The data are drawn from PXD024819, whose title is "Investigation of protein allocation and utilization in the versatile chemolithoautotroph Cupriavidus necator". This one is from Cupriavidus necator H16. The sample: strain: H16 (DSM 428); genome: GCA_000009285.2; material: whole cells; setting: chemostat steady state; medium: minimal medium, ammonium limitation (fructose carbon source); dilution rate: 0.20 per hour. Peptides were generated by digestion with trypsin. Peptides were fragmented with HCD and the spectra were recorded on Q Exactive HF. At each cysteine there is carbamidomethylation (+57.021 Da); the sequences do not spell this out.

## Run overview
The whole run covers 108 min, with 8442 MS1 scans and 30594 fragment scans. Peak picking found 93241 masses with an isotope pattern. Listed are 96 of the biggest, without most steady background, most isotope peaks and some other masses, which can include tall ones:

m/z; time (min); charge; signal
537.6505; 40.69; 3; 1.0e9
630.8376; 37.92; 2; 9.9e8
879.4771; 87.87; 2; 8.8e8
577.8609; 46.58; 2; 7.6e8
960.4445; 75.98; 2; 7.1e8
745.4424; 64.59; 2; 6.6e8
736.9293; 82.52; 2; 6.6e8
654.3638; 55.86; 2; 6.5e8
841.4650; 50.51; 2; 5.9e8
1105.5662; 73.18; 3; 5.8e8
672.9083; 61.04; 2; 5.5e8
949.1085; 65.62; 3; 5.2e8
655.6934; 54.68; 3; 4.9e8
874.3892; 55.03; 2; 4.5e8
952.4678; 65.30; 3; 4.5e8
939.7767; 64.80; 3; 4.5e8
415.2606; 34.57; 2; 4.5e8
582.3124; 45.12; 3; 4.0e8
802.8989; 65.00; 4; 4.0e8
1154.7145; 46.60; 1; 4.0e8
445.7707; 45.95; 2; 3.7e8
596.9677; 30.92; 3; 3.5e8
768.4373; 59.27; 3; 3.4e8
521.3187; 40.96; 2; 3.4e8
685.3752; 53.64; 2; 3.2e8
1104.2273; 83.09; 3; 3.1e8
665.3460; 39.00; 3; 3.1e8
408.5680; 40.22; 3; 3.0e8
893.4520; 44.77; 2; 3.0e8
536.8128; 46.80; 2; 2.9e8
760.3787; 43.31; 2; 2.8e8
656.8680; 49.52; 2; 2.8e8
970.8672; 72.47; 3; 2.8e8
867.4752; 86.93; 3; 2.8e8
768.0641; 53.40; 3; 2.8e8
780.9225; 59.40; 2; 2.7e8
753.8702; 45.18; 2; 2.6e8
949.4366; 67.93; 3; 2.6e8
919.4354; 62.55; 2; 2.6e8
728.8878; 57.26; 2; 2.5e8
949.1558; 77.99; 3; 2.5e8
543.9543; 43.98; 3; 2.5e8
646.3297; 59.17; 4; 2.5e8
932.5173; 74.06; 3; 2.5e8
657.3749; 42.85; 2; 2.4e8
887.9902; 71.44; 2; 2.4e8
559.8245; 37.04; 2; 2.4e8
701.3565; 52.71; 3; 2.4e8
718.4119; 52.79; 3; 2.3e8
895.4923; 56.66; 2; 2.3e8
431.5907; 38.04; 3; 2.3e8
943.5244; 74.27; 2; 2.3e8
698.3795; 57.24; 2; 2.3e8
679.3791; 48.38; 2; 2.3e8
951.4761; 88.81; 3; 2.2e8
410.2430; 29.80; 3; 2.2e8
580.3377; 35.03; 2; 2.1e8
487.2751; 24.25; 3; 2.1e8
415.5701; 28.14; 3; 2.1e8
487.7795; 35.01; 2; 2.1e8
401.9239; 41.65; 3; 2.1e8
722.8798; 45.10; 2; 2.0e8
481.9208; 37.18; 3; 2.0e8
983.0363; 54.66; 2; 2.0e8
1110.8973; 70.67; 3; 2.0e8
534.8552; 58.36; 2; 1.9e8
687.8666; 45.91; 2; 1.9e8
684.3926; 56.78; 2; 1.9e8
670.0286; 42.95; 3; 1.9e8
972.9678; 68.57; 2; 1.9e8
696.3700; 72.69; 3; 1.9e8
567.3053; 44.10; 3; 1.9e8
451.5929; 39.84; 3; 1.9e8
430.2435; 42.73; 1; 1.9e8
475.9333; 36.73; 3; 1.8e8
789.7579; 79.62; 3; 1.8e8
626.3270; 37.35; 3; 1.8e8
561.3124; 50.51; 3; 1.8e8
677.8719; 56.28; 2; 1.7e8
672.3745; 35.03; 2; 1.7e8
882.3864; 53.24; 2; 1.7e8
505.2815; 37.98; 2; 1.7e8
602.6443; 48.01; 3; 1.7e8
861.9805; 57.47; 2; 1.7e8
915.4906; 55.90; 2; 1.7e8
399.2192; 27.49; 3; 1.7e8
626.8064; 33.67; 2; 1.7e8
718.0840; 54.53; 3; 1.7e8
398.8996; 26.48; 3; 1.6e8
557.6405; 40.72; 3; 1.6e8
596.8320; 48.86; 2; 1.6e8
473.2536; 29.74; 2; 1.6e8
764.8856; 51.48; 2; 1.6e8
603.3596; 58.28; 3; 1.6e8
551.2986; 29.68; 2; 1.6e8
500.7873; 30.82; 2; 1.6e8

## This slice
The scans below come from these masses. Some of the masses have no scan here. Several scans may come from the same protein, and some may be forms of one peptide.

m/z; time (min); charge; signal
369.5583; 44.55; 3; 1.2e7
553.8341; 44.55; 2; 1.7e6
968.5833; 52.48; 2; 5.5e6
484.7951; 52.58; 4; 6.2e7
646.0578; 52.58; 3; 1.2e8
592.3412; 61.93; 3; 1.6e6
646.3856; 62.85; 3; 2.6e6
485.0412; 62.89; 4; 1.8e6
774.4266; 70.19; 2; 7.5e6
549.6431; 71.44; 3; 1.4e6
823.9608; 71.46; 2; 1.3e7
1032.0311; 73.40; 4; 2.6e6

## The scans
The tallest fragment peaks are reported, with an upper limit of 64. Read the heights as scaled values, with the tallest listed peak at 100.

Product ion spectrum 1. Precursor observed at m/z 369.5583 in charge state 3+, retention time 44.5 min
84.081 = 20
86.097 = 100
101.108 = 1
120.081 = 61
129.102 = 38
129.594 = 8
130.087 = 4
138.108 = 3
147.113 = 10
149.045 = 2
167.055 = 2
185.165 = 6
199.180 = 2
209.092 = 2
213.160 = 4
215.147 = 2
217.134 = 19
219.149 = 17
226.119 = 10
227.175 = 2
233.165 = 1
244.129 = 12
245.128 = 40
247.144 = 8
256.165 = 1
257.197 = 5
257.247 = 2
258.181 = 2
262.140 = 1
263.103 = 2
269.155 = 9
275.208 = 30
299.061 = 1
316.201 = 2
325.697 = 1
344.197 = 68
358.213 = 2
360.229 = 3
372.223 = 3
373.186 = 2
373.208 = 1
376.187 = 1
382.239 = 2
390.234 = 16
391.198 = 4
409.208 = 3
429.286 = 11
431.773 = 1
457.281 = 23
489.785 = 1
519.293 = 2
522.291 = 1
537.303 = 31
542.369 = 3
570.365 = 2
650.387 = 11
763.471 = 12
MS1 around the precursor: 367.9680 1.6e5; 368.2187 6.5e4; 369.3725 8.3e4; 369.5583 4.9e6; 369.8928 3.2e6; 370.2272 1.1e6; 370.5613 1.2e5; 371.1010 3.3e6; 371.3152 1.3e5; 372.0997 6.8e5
Top hit: PFVLLFDKK, probability 99%
From: Chaperonin GroEL (groEL, Q0KDR7)
Ions assigned:
84.081 = 20 <Imm-K-NH3>
86.097 = 100 <Imm-L/I>
101.108 = 1 <Imm-K>
120.081 = 61 <Imm-F>
129.102 = 38 <y1-H2O>
129.594 = 8 <y2-NH3²⁺>
130.087 = 4 <y1-NH3>
138.108 = 3 <y2²⁺>
147.113 = 10 <y1>
149.045 = 2 <?>
167.055 = 2 <?>
185.165 = 6 <internal-VL-CO>
199.180 = 2 <internal-LL-CO>
209.092 = 2 <?>
213.160 = 4 <internal-VL>
215.147 = 2 <?>
217.134 = 19 <a2>
219.149 = 17 <internal-FV-CO>
226.119 = 10 <?>
227.175 = 2 <internal-LL>
233.165 = 1 <?>
244.129 = 12 <internal-DK>
245.128 = 40 <b2>
247.144 = 8 <internal-FV>
256.165 = 1 <?>
257.197 = 5 <y2-H2O>
257.247 = 2 <?>
258.181 = 2 <y2-NH3>
262.140 = 1 <?>
263.103 = 2 <internal-FD>
269.155 = 9 <y4²⁺>
275.208 = 30 <y2>
299.061 = 1 <?>
316.201 = 2 <a3>
325.697 = 1 <y5²⁺>
344.197 = 68 <b3>
358.213 = 2 <?>
360.229 = 3 <internal-FVL>
372.223 = 3 <y3-H2O>
373.186 = 2 <?>
373.208 = 1 <y3-NH3>
376.187 = 1 <internal-LFD>
382.239 = 2 <y6²⁺>
390.234 = 16 <y3>
391.198 = 4 <internal-FDK>
409.208 = 3 <?>
429.286 = 11 <a4>
431.773 = 1 <y7²⁺>
457.281 = 23 <b4>
489.785 = 1 <?>
519.293 = 2 <y4-H2O>
522.291 = 1 <?>
537.303 = 31 <y4>
542.369 = 3 <a5>
570.365 = 2 <b5>
650.387 = 11 <y5>
763.471 = 12 <y6>

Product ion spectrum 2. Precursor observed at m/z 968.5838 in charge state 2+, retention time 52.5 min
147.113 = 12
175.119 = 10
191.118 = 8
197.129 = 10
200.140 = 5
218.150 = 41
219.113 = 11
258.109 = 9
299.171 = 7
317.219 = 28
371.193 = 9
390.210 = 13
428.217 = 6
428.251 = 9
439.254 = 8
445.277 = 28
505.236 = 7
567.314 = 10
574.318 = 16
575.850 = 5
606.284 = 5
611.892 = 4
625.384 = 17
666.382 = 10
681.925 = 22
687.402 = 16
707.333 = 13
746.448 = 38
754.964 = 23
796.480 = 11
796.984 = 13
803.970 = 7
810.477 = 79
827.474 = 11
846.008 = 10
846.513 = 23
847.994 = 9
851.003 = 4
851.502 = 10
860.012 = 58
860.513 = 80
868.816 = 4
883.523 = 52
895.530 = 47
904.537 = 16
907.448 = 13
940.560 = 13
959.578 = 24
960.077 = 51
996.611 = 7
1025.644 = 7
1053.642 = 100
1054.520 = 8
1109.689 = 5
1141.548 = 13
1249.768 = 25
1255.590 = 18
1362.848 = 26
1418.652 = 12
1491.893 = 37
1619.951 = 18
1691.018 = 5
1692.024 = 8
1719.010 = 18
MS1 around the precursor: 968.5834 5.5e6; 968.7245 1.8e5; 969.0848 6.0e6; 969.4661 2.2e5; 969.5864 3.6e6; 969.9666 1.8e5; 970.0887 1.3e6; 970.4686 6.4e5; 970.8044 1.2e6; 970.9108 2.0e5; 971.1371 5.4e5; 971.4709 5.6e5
Top hit: KISNIRDLLPVLEQVAK, probability 99%
From: Chaperonin GroEL (groEL, Q0KDR7)
Ions assigned:
147.113 = 12 <y1>
175.119 = 10 <?>
191.118 = 8 <?>
197.129 = 10 <internal-PV>
200.140 = 5 <y2-H2O>
218.150 = 41 <y2>
219.113 = 11 <?>
258.109 = 9 <internal-EQ>
299.171 = 7 <internal-QVA>
317.219 = 28 <y3>
371.193 = 9 <internal-LEQ>
390.210 = 13 <?>
428.217 = 6 <internal-EQVA>
428.251 = 9 <y4-NH3>
439.254 = 8 <internal-DLLP>
445.277 = 28 <y4>
505.236 = 7 <?>
567.314 = 10 <internal-PVLEQ>
574.318 = 16 <y5>
575.850 = 5 <b10²⁺>
606.284 = 5 <?>
611.892 = 4 <?>
625.384 = 17 <b11²⁺>
666.382 = 10 <internal-PVLEQV>
681.925 = 22 <b12²⁺>
687.402 = 16 <y6>
707.333 = 13 <?>
746.448 = 38 <b13²⁺>
754.964 = 23 <?>
796.480 = 11 <?>
796.984 = 13 <?>
803.970 = 7 <?>
810.477 = 79 <b14²⁺>
827.474 = 11 <b7>
846.008 = 10 <?>
846.513 = 23 <?>
847.994 = 9 <y15²⁺>
851.003 = 4 <b15-H2O²⁺>
851.502 = 10 <b15-NH3²⁺>
860.012 = 58 <b15²⁺>
860.513 = 80 <b15²⁺ isotope>
868.816 = 4 <?>
883.523 = 52 <y8>
895.530 = 47 <b16²⁺>
904.537 = 16 <y16²⁺>
907.448 = 13 <?>
940.560 = 13 <b8>
959.578 = 24 <prec-H2O²⁺>
960.077 = 51 <prec-NH3²⁺>
996.611 = 7 <y9>
1025.644 = 7 <a9>
1053.642 = 100 <b9>
1054.520 = 8 <?>
1109.689 = 5 <y10>
1141.548 = 13 <?>
1249.768 = 25 <b11>
1255.590 = 18 <?>
1362.848 = 26 <b12>
1418.652 = 12 <?>
1491.893 = 37 <b13>
1619.951 = 18 <b14>
1691.018 = 5 <a15>
1692.024 = 8 <a15 isotope>
1719.010 = 18 <b15>

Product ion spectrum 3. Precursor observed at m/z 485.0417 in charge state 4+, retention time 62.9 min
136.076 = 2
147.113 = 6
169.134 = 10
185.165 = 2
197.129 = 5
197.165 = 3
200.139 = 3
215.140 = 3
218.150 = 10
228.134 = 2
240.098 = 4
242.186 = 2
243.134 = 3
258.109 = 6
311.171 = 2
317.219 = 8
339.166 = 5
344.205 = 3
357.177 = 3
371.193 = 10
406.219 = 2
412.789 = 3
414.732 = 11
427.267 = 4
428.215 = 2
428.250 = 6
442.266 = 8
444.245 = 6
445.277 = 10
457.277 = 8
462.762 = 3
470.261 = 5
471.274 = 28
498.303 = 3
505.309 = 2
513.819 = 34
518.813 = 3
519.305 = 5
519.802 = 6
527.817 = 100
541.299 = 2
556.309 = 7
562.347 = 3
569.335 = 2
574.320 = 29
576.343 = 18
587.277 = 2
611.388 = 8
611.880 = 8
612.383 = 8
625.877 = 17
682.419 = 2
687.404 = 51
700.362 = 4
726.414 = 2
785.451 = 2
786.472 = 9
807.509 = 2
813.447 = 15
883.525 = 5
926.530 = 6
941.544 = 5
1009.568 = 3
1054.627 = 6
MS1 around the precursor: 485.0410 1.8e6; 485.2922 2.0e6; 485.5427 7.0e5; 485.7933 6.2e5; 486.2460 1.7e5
Against scan 2, the neutral mass is about 0.98 Da heavier. Recurring here: that scan's y1, y2, y3, y4, y5, y6 and y8. Shifted by that mass, divided by the ion's charge: that scan's b8 to 941.54, b9 to 1054.63, b10²⁺ to 576.34, b11²⁺ to 625.88, b12²⁺ to 682.42.
Top hit: KISN(+0.98)IRDLLPVLEQVAK, probability 95%
From: Chaperonin GroEL (groEL, Q0KDR7)
Ions assigned:
136.076 = 2 <?>
147.113 = 6 <y1>
169.134 = 10 <internal-PV-CO>
185.165 = 2 <?>
197.129 = 5 <internal-PV>
197.165 = 3 <?>
200.139 = 3 <y2-H2O>
215.140 = 3 <internal-LE-CO>
218.150 = 10 <y2>
228.134 = 2 <internal-QV>
240.098 = 4 <internal-EQ-H2O>
242.186 = 2 <b2>
243.134 = 3 <internal-LE>
258.109 = 6 <internal-EQ>
311.171 = 2 <?>
317.219 = 8 <y3>
339.166 = 5 <internal-EQV-H2O>
344.205 = 3 <y6²⁺>
357.177 = 3 <internal-EQV>
371.193 = 10 <internal-LEQ>
406.219 = 2 <b7-NH3²⁺>
412.789 = 3 <?>
414.732 = 11 <b7²⁺>
427.267 = 4 <y4-H2O>
428.215 = 2 <internal-EQVA>
428.250 = 6 <y4-NH3>
442.266 = 8 <y8²⁺>
444.245 = 6 <b4>
445.277 = 10 <y4>
457.277 = 8 <?>
462.762 = 3 <b8-NH3²⁺>
470.261 = 5 <internal-VLEQ>
471.274 = 28 <b8²⁺>
498.303 = 3 <internal-IRDL>
505.309 = 2 <?>
513.819 = 34 <?>
518.813 = 3 <b9-H2O²⁺>
519.305 = 5 <b9-NH3²⁺>
519.802 = 6 <?>
527.817 = 100 <b9²⁺>
541.299 = 2 <?>
556.309 = 7 <y5-H2O>
562.347 = 3 <?>
569.335 = 2 <?>
574.320 = 29 <y5>
576.343 = 18 <b10²⁺>
587.277 = 2 <?>
611.388 = 8 <?>
611.880 = 8 <?>
612.383 = 8 <?>
625.877 = 17 <b11²⁺>
682.419 = 2 <b12²⁺>
687.404 = 51 <y6>
700.362 = 4 <?>
726.414 = 2 <?>
785.451 = 2 <?>
786.472 = 9 <y7>
807.509 = 2 <?>
813.447 = 15 <?>
883.525 = 5 <y8>
926.530 = 6 <?>
941.544 = 5 <b8>
1009.568 = 3 <?>
1054.627 = 6 <b9>

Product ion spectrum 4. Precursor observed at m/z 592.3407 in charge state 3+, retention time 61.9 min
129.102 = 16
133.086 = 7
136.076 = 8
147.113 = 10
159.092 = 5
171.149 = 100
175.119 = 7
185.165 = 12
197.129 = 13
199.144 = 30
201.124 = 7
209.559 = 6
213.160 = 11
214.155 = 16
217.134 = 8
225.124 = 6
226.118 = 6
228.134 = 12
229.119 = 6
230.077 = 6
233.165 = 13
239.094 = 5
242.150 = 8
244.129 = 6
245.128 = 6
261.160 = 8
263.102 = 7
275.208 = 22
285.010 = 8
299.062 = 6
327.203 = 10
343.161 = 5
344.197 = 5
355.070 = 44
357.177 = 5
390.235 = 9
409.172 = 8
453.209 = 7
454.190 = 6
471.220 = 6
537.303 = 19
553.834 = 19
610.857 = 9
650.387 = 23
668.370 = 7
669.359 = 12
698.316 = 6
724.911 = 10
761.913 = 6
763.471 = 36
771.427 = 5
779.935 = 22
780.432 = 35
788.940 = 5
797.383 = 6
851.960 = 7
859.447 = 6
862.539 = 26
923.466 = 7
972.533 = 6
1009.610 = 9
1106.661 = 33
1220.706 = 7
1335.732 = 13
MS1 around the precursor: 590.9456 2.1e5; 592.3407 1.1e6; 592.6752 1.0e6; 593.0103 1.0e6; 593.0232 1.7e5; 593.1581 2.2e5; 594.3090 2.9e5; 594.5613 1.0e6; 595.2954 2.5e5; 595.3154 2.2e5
Relative to scan 1, the neutral mass is about 668.35 Da heavier. Recurring here: scan 1's y1, y2, y3, y4, y5 and y6.
Top hit: VVQLDNPFVLLFDKK, probability 99%
From: Chaperonin GroEL (groEL, Q0KDR7)
Ions assigned:
129.102 = 16 <y1-H2O>
133.086 = 7 <?>
136.076 = 8 <?>
147.113 = 10 <y1>
159.092 = 5 <?>
171.149 = 100 <a2>
175.119 = 7 <?>
185.165 = 12 <internal-VL-CO>
197.129 = 13 <?>
199.144 = 30 <b2>
201.124 = 7 <internal-LD-CO>
209.559 = 6 <?>
213.160 = 11 <internal-VL>
214.155 = 16 <internal-QL-CO>
217.134 = 8 <internal-PF-CO>
225.124 = 6 <?>
226.118 = 6 <?>
228.134 = 12 <internal-VQ>
229.119 = 6 <internal-LD>
230.077 = 6 <internal-DN>
233.165 = 13 <internal-LF-CO>
239.094 = 5 <?>
242.150 = 8 <internal-QL>
244.129 = 6 <internal-DK>
245.128 = 6 <internal-PF>
261.160 = 8 <internal-LF>
263.102 = 7 <internal-FD>
275.208 = 22 <y2>
285.010 = 8 <?>
299.062 = 6 <?>
327.203 = 10 <b3>
343.161 = 5 <internal-LDN>
344.197 = 5 <internal-PFV>
355.070 = 44 <?>
357.177 = 5 <internal-QLD>
390.235 = 9 <y3>
409.172 = 8 <?>
453.209 = 7 <?>
454.190 = 6 <?>
471.220 = 6 <internal-QLDN>
537.303 = 19 <y4>
553.834 = 19 <y9²⁺>
610.857 = 9 <y10²⁺>
650.387 = 23 <y5>
668.370 = 7 <y11²⁺>
669.359 = 12 <b6>
698.316 = 6 <?>
724.911 = 10 <y12²⁺>
761.913 = 6 <?>
763.471 = 36 <y6>
771.427 = 5 <?>
779.935 = 22 <y13-H2O²⁺>
780.432 = 35 <y13-NH3²⁺>
788.940 = 5 <y13²⁺>
797.383 = 6 <?>
851.960 = 7 <?>
859.447 = 6 <?>
862.539 = 26 <y7>
923.466 = 7 <?>
972.533 = 6 <?>
1009.610 = 9 <y8>
1106.661 = 33 <y9>
1220.706 = 7 <y10>
1335.732 = 13 <y11>

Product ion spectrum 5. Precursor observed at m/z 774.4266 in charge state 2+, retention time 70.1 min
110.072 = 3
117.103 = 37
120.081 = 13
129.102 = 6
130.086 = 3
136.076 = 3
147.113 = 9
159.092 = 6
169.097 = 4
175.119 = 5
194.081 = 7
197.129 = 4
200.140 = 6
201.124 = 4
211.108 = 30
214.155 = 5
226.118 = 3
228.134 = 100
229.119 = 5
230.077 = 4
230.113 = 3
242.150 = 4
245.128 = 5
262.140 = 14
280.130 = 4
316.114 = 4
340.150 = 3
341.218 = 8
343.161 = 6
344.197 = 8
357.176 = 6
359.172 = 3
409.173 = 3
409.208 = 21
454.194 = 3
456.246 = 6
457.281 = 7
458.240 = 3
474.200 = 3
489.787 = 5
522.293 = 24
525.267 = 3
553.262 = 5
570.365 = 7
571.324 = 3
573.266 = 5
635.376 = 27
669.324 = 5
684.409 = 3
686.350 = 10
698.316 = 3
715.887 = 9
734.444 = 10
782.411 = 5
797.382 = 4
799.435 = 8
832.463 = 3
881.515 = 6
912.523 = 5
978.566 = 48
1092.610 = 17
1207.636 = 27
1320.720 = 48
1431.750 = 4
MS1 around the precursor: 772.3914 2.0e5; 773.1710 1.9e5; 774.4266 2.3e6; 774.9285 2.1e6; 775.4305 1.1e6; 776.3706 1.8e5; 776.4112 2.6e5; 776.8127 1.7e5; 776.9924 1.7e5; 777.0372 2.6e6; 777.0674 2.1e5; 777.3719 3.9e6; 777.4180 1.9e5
Top hit: VQLDNPFVLLFDK, probability 99%
From: Chaperonin GroEL (groEL, Q0KDR7)
Ions assigned:
110.072 = 3 <?>
117.103 = 37 <?>
120.081 = 13 <Imm-F>
129.102 = 6 <y1-H2O>
130.086 = 3 <y1-NH3>
136.076 = 3 <?>
147.113 = 9 <y1>
159.092 = 6 <?>
169.097 = 4 <?>
175.119 = 5 <?>
194.081 = 7 <?>
197.129 = 4 <?>
200.140 = 6 <a2>
201.124 = 4 <internal-LD-CO>
211.108 = 30 <b2-NH3>
214.155 = 5 <internal-QL-CO>
226.118 = 3 <?>
228.134 = 100 <b2>
229.119 = 5 <internal-LD>
230.077 = 4 <internal-DN>
230.113 = 3 <?>
242.150 = 4 <internal-QL>
245.128 = 5 <internal-PF>
262.140 = 14 <y2>
280.130 = 4 <?>
316.114 = 4 <?>
340.150 = 3 <?>
341.218 = 8 <b3>
343.161 = 6 <internal-LDN>
344.197 = 8 <internal-PFV>
357.176 = 6 <internal-QLD>
359.172 = 3 <internal-NPF>
409.173 = 3 <?>
409.208 = 21 <y3>
454.194 = 3 <?>
456.246 = 6 <b4>
457.281 = 7 <internal-PFVL>
458.240 = 3 <internal-NPFV>
474.200 = 3 <internal-DNPF>
489.787 = 5 <y8²⁺>
522.293 = 24 <y4>
525.267 = 3 <?>
553.262 = 5 <b5-NH3>
570.365 = 7 <internal-PFVLL>
571.324 = 3 <?>
573.266 = 5 <?>
635.376 = 27 <y5>
669.324 = 5 <?>
684.409 = 3 <?>
686.350 = 10 <?>
698.316 = 3 <?>
715.887 = 9 <y12-H2O²⁺>
734.444 = 10 <y6>
782.411 = 5 <?>
797.382 = 4 <b7-NH3>
799.435 = 8 <?>
832.463 = 3 <?>
881.515 = 6 <y7>
912.523 = 5 <?>
978.566 = 48 <y8>
1092.610 = 17 <y9>
1207.636 = 27 <y10>
1320.720 = 48 <y11>
1431.750 = 4 <y12-NH3>

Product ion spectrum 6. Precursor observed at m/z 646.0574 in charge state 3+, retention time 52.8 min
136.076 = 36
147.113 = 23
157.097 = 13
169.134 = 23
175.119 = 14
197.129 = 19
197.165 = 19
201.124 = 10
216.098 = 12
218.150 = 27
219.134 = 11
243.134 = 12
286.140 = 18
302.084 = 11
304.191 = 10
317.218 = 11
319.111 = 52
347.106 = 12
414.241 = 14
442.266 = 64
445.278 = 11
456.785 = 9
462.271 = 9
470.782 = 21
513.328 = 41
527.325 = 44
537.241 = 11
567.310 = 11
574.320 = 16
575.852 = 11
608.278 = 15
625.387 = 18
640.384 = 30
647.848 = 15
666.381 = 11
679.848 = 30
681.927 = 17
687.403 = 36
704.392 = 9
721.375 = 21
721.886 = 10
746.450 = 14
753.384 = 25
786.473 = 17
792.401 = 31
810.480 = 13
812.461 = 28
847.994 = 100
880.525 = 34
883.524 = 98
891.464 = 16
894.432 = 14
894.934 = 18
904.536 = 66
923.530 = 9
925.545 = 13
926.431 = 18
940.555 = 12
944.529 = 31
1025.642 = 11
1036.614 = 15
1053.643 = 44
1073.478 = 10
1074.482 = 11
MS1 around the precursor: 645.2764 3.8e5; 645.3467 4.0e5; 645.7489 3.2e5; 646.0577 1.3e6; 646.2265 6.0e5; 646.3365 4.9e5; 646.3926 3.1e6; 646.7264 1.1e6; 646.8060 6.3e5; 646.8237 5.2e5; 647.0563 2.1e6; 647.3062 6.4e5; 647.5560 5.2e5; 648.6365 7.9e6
Same neutral mass as scan 2, in a different charge state and at about the same time. Shared peaks include that scan's y2, y3, y4, y5, y6, y8, y15²⁺ and y16²⁺.
Top hit: KISNIRDLLPVLEQVAK, probability 99%
From: Chaperonin GroEL (groEL, Q0KDR7)
Ions assigned:
136.076 = 36 <?>
147.113 = 23 <y1>
157.097 = 13 <?>
169.134 = 23 <internal-PV-CO>
175.119 = 14 <?>
197.129 = 19 <internal-PV>
197.165 = 19 <?>
201.124 = 10 <y2-NH3>
216.098 = 12 <?>
218.150 = 27 <y2>
219.134 = 11 <?>
243.134 = 12 <internal-LE>
286.140 = 18 <?>
302.084 = 11 <?>
304.191 = 10 <?>
317.218 = 11 <y3>
319.111 = 52 <?>
347.106 = 12 <?>
414.241 = 14 <b7²⁺>
442.266 = 64 <y8²⁺>
445.278 = 11 <y4>
456.785 = 9 <?>
462.271 = 9 <b8-NH3²⁺>
470.782 = 21 <b8²⁺>
513.328 = 41 <?>
527.325 = 44 <b9²⁺>
537.241 = 11 <?>
567.310 = 11 <internal-PVLEQ>
574.320 = 16 <y5>
575.852 = 11 <b10²⁺>
608.278 = 15 <?>
625.387 = 18 <b11²⁺>
640.384 = 30 <prec-NH3³⁺>
647.848 = 15 <?>
666.381 = 11 <internal-PVLEQV>
679.848 = 30 <?>
681.927 = 17 <b12²⁺>
687.403 = 36 <y6>
704.392 = 9 <?>
721.375 = 21 <?>
721.886 = 10 <?>
746.450 = 14 <b13²⁺>
753.384 = 25 <?>
786.473 = 17 <y7>
792.401 = 31 <?>
810.480 = 13 <b14²⁺>
812.461 = 28 <?>
847.994 = 100 <y15²⁺>
880.525 = 34 <?>
883.524 = 98 <y8>
891.464 = 16 <?>
894.432 = 14 <?>
894.934 = 18 <?>
904.536 = 66 <y16²⁺>
923.530 = 9 <b8-NH3>
925.545 = 13 <?>
926.431 = 18 <?>
940.555 = 12 <b8>
944.529 = 31 <?>
1025.642 = 11 <a9>
1036.614 = 15 <b9-NH3>
1053.643 = 44 <b9>
1073.478 = 10 <?>
1074.482 = 11 <?>

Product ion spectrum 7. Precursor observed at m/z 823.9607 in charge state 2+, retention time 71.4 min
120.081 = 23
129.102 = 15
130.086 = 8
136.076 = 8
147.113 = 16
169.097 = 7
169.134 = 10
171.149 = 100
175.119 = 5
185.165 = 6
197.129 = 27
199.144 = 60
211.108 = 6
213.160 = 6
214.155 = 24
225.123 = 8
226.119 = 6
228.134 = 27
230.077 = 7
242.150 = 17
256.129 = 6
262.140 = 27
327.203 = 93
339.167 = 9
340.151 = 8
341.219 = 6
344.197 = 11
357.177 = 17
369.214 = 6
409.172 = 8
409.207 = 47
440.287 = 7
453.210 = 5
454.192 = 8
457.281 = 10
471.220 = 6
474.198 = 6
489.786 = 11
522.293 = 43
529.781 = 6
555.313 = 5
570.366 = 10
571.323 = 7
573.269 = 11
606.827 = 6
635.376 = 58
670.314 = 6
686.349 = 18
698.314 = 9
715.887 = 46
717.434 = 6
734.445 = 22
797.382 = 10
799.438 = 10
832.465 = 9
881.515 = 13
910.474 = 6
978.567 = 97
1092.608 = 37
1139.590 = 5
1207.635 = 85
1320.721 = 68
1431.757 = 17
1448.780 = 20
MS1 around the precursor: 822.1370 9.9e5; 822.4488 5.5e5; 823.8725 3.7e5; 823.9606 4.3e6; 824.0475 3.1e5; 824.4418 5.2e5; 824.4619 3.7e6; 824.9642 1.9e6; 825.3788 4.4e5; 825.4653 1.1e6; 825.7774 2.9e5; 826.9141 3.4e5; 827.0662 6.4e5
Compared with scan 5, this peptide measures about 99.07 Da heavier. The peaks in common include that scan's y5, y6, y7, y8, y8²⁺, y9, y10 and y11. Shifted by that mass: that scan's b2 to 327.20 (b3 here), b3 to 440.29 (b4 here), b4 to 555.31 (b5 here).
Top hit: VVQLDNPFVLLFDK, probability 99%
From: Chaperonin GroEL (groEL, Q0KDR7)
Ions assigned:
120.081 = 23 <Imm-F>
129.102 = 15 <y1-H2O>
130.086 = 8 <y1-NH3>
136.076 = 8 <?>
147.113 = 16 <y1>
169.097 = 7 <?>
169.134 = 10 <?>
171.149 = 100 <a2>
175.119 = 5 <?>
185.165 = 6 <internal-VL-CO>
197.129 = 27 <?>
199.144 = 60 <b2>
211.108 = 6 <?>
213.160 = 6 <internal-VL>
214.155 = 24 <internal-QL-CO>
225.123 = 8 <?>
226.119 = 6 <?>
228.134 = 27 <internal-VQ>
230.077 = 7 <internal-DN>
242.150 = 17 <internal-QL>
256.129 = 6 <?>
262.140 = 27 <y2>
327.203 = 93 <b3>
339.167 = 9 <?>
340.151 = 8 <?>
341.219 = 6 <internal-VQL>
344.197 = 11 <internal-PFV>
357.177 = 17 <internal-QLD>
369.214 = 6 <?>
409.172 = 8 <?>
409.207 = 47 <y3>
440.287 = 7 <b4>
453.210 = 5 <?>
454.192 = 8 <?>
457.281 = 10 <internal-PFVL>
471.220 = 6 <internal-QLDN>
474.198 = 6 <internal-DNPF>
489.786 = 11 <y8²⁺>
522.293 = 43 <y4>
529.781 = 6 <?>
555.313 = 5 <b5>
570.366 = 10 <internal-PFVLL>
571.323 = 7 <?>
573.269 = 11 <?>
606.827 = 6 <?>
635.376 = 58 <y5>
670.314 = 6 <?>
686.349 = 18 <?>
698.314 = 9 <?>
715.887 = 46 <y12-H2O²⁺>
717.434 = 6 <internal-PFVLLF>
734.445 = 22 <y6>
797.382 = 10 <?>
799.438 = 10 <?>
832.465 = 9 <?>
881.515 = 13 <y7>
910.474 = 6 <?>
978.567 = 97 <y8>
1092.608 = 37 <y9>
1139.590 = 5 <?>
1207.635 = 85 <y10>
1320.721 = 68 <y11>
1431.757 = 17 <y12-NH3>
1448.780 = 20 <y12>

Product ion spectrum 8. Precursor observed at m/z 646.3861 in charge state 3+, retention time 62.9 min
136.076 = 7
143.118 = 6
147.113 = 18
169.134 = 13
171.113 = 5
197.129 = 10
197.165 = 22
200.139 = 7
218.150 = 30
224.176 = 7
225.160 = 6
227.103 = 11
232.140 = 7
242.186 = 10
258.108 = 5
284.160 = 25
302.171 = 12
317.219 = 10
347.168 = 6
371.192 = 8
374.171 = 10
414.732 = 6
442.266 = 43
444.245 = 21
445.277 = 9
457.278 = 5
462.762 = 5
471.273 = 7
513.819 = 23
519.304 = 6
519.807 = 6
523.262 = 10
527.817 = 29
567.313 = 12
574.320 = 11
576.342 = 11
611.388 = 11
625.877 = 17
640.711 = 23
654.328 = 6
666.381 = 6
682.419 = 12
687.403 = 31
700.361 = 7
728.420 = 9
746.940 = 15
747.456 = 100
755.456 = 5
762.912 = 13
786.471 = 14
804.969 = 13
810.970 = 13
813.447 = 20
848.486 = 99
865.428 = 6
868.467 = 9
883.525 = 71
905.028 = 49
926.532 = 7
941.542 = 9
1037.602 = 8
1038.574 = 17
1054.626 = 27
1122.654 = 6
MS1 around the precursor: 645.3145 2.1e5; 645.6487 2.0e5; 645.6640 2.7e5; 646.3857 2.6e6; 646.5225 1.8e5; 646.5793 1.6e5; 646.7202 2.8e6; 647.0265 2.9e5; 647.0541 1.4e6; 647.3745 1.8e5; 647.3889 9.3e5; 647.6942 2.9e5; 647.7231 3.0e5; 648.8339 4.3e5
Same neutral mass as scan 3, at another charge and at about the same time. Shared peaks include that scan's y2, y3, y4, y5, y6, y7, y8 and y8²⁺.
Top hit: KISN(+0.98)IRDLLPVLEQVAK, probability 99%
From: Chaperonin GroEL (groEL, Q0KDR7)
Ions assigned:
136.076 = 7 <?>
143.118 = 6 <internal-VA-CO>
147.113 = 18 <y1>
169.134 = 13 <internal-PV-CO>
171.113 = 5 <internal-VA>
197.129 = 10 <internal-PV>
197.165 = 22 <?>
200.139 = 7 <y2-H2O>
218.150 = 30 <y2>
224.176 = 7 <b2-H2O>
225.160 = 6 <b2-NH3>
227.103 = 11 <?>
232.140 = 7 <?>
242.186 = 10 <b2>
258.108 = 5 <internal-EQ>
284.160 = 25 <?>
302.171 = 12 <?>
317.219 = 10 <y3>
347.168 = 6 <?>
371.192 = 8 <internal-LEQ>
374.171 = 10 <?>
414.732 = 6 <b7²⁺>
442.266 = 43 <y8²⁺>
444.245 = 21 <b4>
445.277 = 9 <y4>
457.278 = 5 <?>
462.762 = 5 <b8-NH3²⁺>
471.273 = 7 <b8²⁺>
513.819 = 23 <?>
519.304 = 6 <b9-NH3²⁺>
519.807 = 6 <b9-NH3²⁺ isotope>
523.262 = 10 <?>
527.817 = 29 <b9²⁺>
567.313 = 12 <internal-PVLEQ>
574.320 = 11 <y5>
576.342 = 11 <b10²⁺>
611.388 = 11 <?>
625.877 = 17 <b11²⁺>
640.711 = 23 <prec-NH3³⁺>
654.328 = 6 <?>
666.381 = 6 <internal-PVLEQV>
682.419 = 12 <b12²⁺>
687.403 = 31 <y6>
700.361 = 7 <?>
728.420 = 9 <?>
746.940 = 15 <b13²⁺>
747.456 = 100 <y13²⁺>
755.456 = 5 <?>
762.912 = 13 <?>
786.471 = 14 <y7>
804.969 = 13 <y14²⁺>
810.970 = 13 <b14²⁺>
813.447 = 20 <?>
848.486 = 99 <y15²⁺>
865.428 = 6 <?>
868.467 = 9 <?>
883.525 = 71 <y8>
905.028 = 49 <y16²⁺>
926.532 = 7 <?>
941.542 = 9 <b8>
1037.602 = 8 <b9-NH3>
1038.574 = 17 <?>
1054.626 = 27 <b9>
1122.654 = 6 <?>

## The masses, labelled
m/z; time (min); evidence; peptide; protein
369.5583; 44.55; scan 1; PFVLLFDKK; groEL
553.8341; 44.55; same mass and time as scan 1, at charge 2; PFVLLFDKK; groEL
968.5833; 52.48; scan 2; KISNIRDLLPVLEQVAK; groEL
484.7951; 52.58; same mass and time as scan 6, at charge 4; KISNIRDLLPVLEQVAK; groEL
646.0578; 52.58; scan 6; KISNIRDLLPVLEQVAK; groEL
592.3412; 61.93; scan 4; VVQLDNPFVLLFDKK; groEL
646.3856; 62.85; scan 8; KISN(+0.98)IRDLLPVLEQVAK; groEL
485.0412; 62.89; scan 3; KISN(+0.98)IRDLLPVLEQVAK; groEL
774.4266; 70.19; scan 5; VQLDNPFVLLFDK; groEL
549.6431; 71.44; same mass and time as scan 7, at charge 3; VVQLDNPFVLLFDK; groEL
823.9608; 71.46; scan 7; VVQLDNPFVLLFDK; groEL
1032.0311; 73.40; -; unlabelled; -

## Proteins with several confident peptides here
- Scans 1, 2, 3, 4, 5, 6, 7 and 8: 5 peptides of Chaperonin GroEL (groEL, Q0KDR7). These scans cover residues 212-242 of its 547 residues.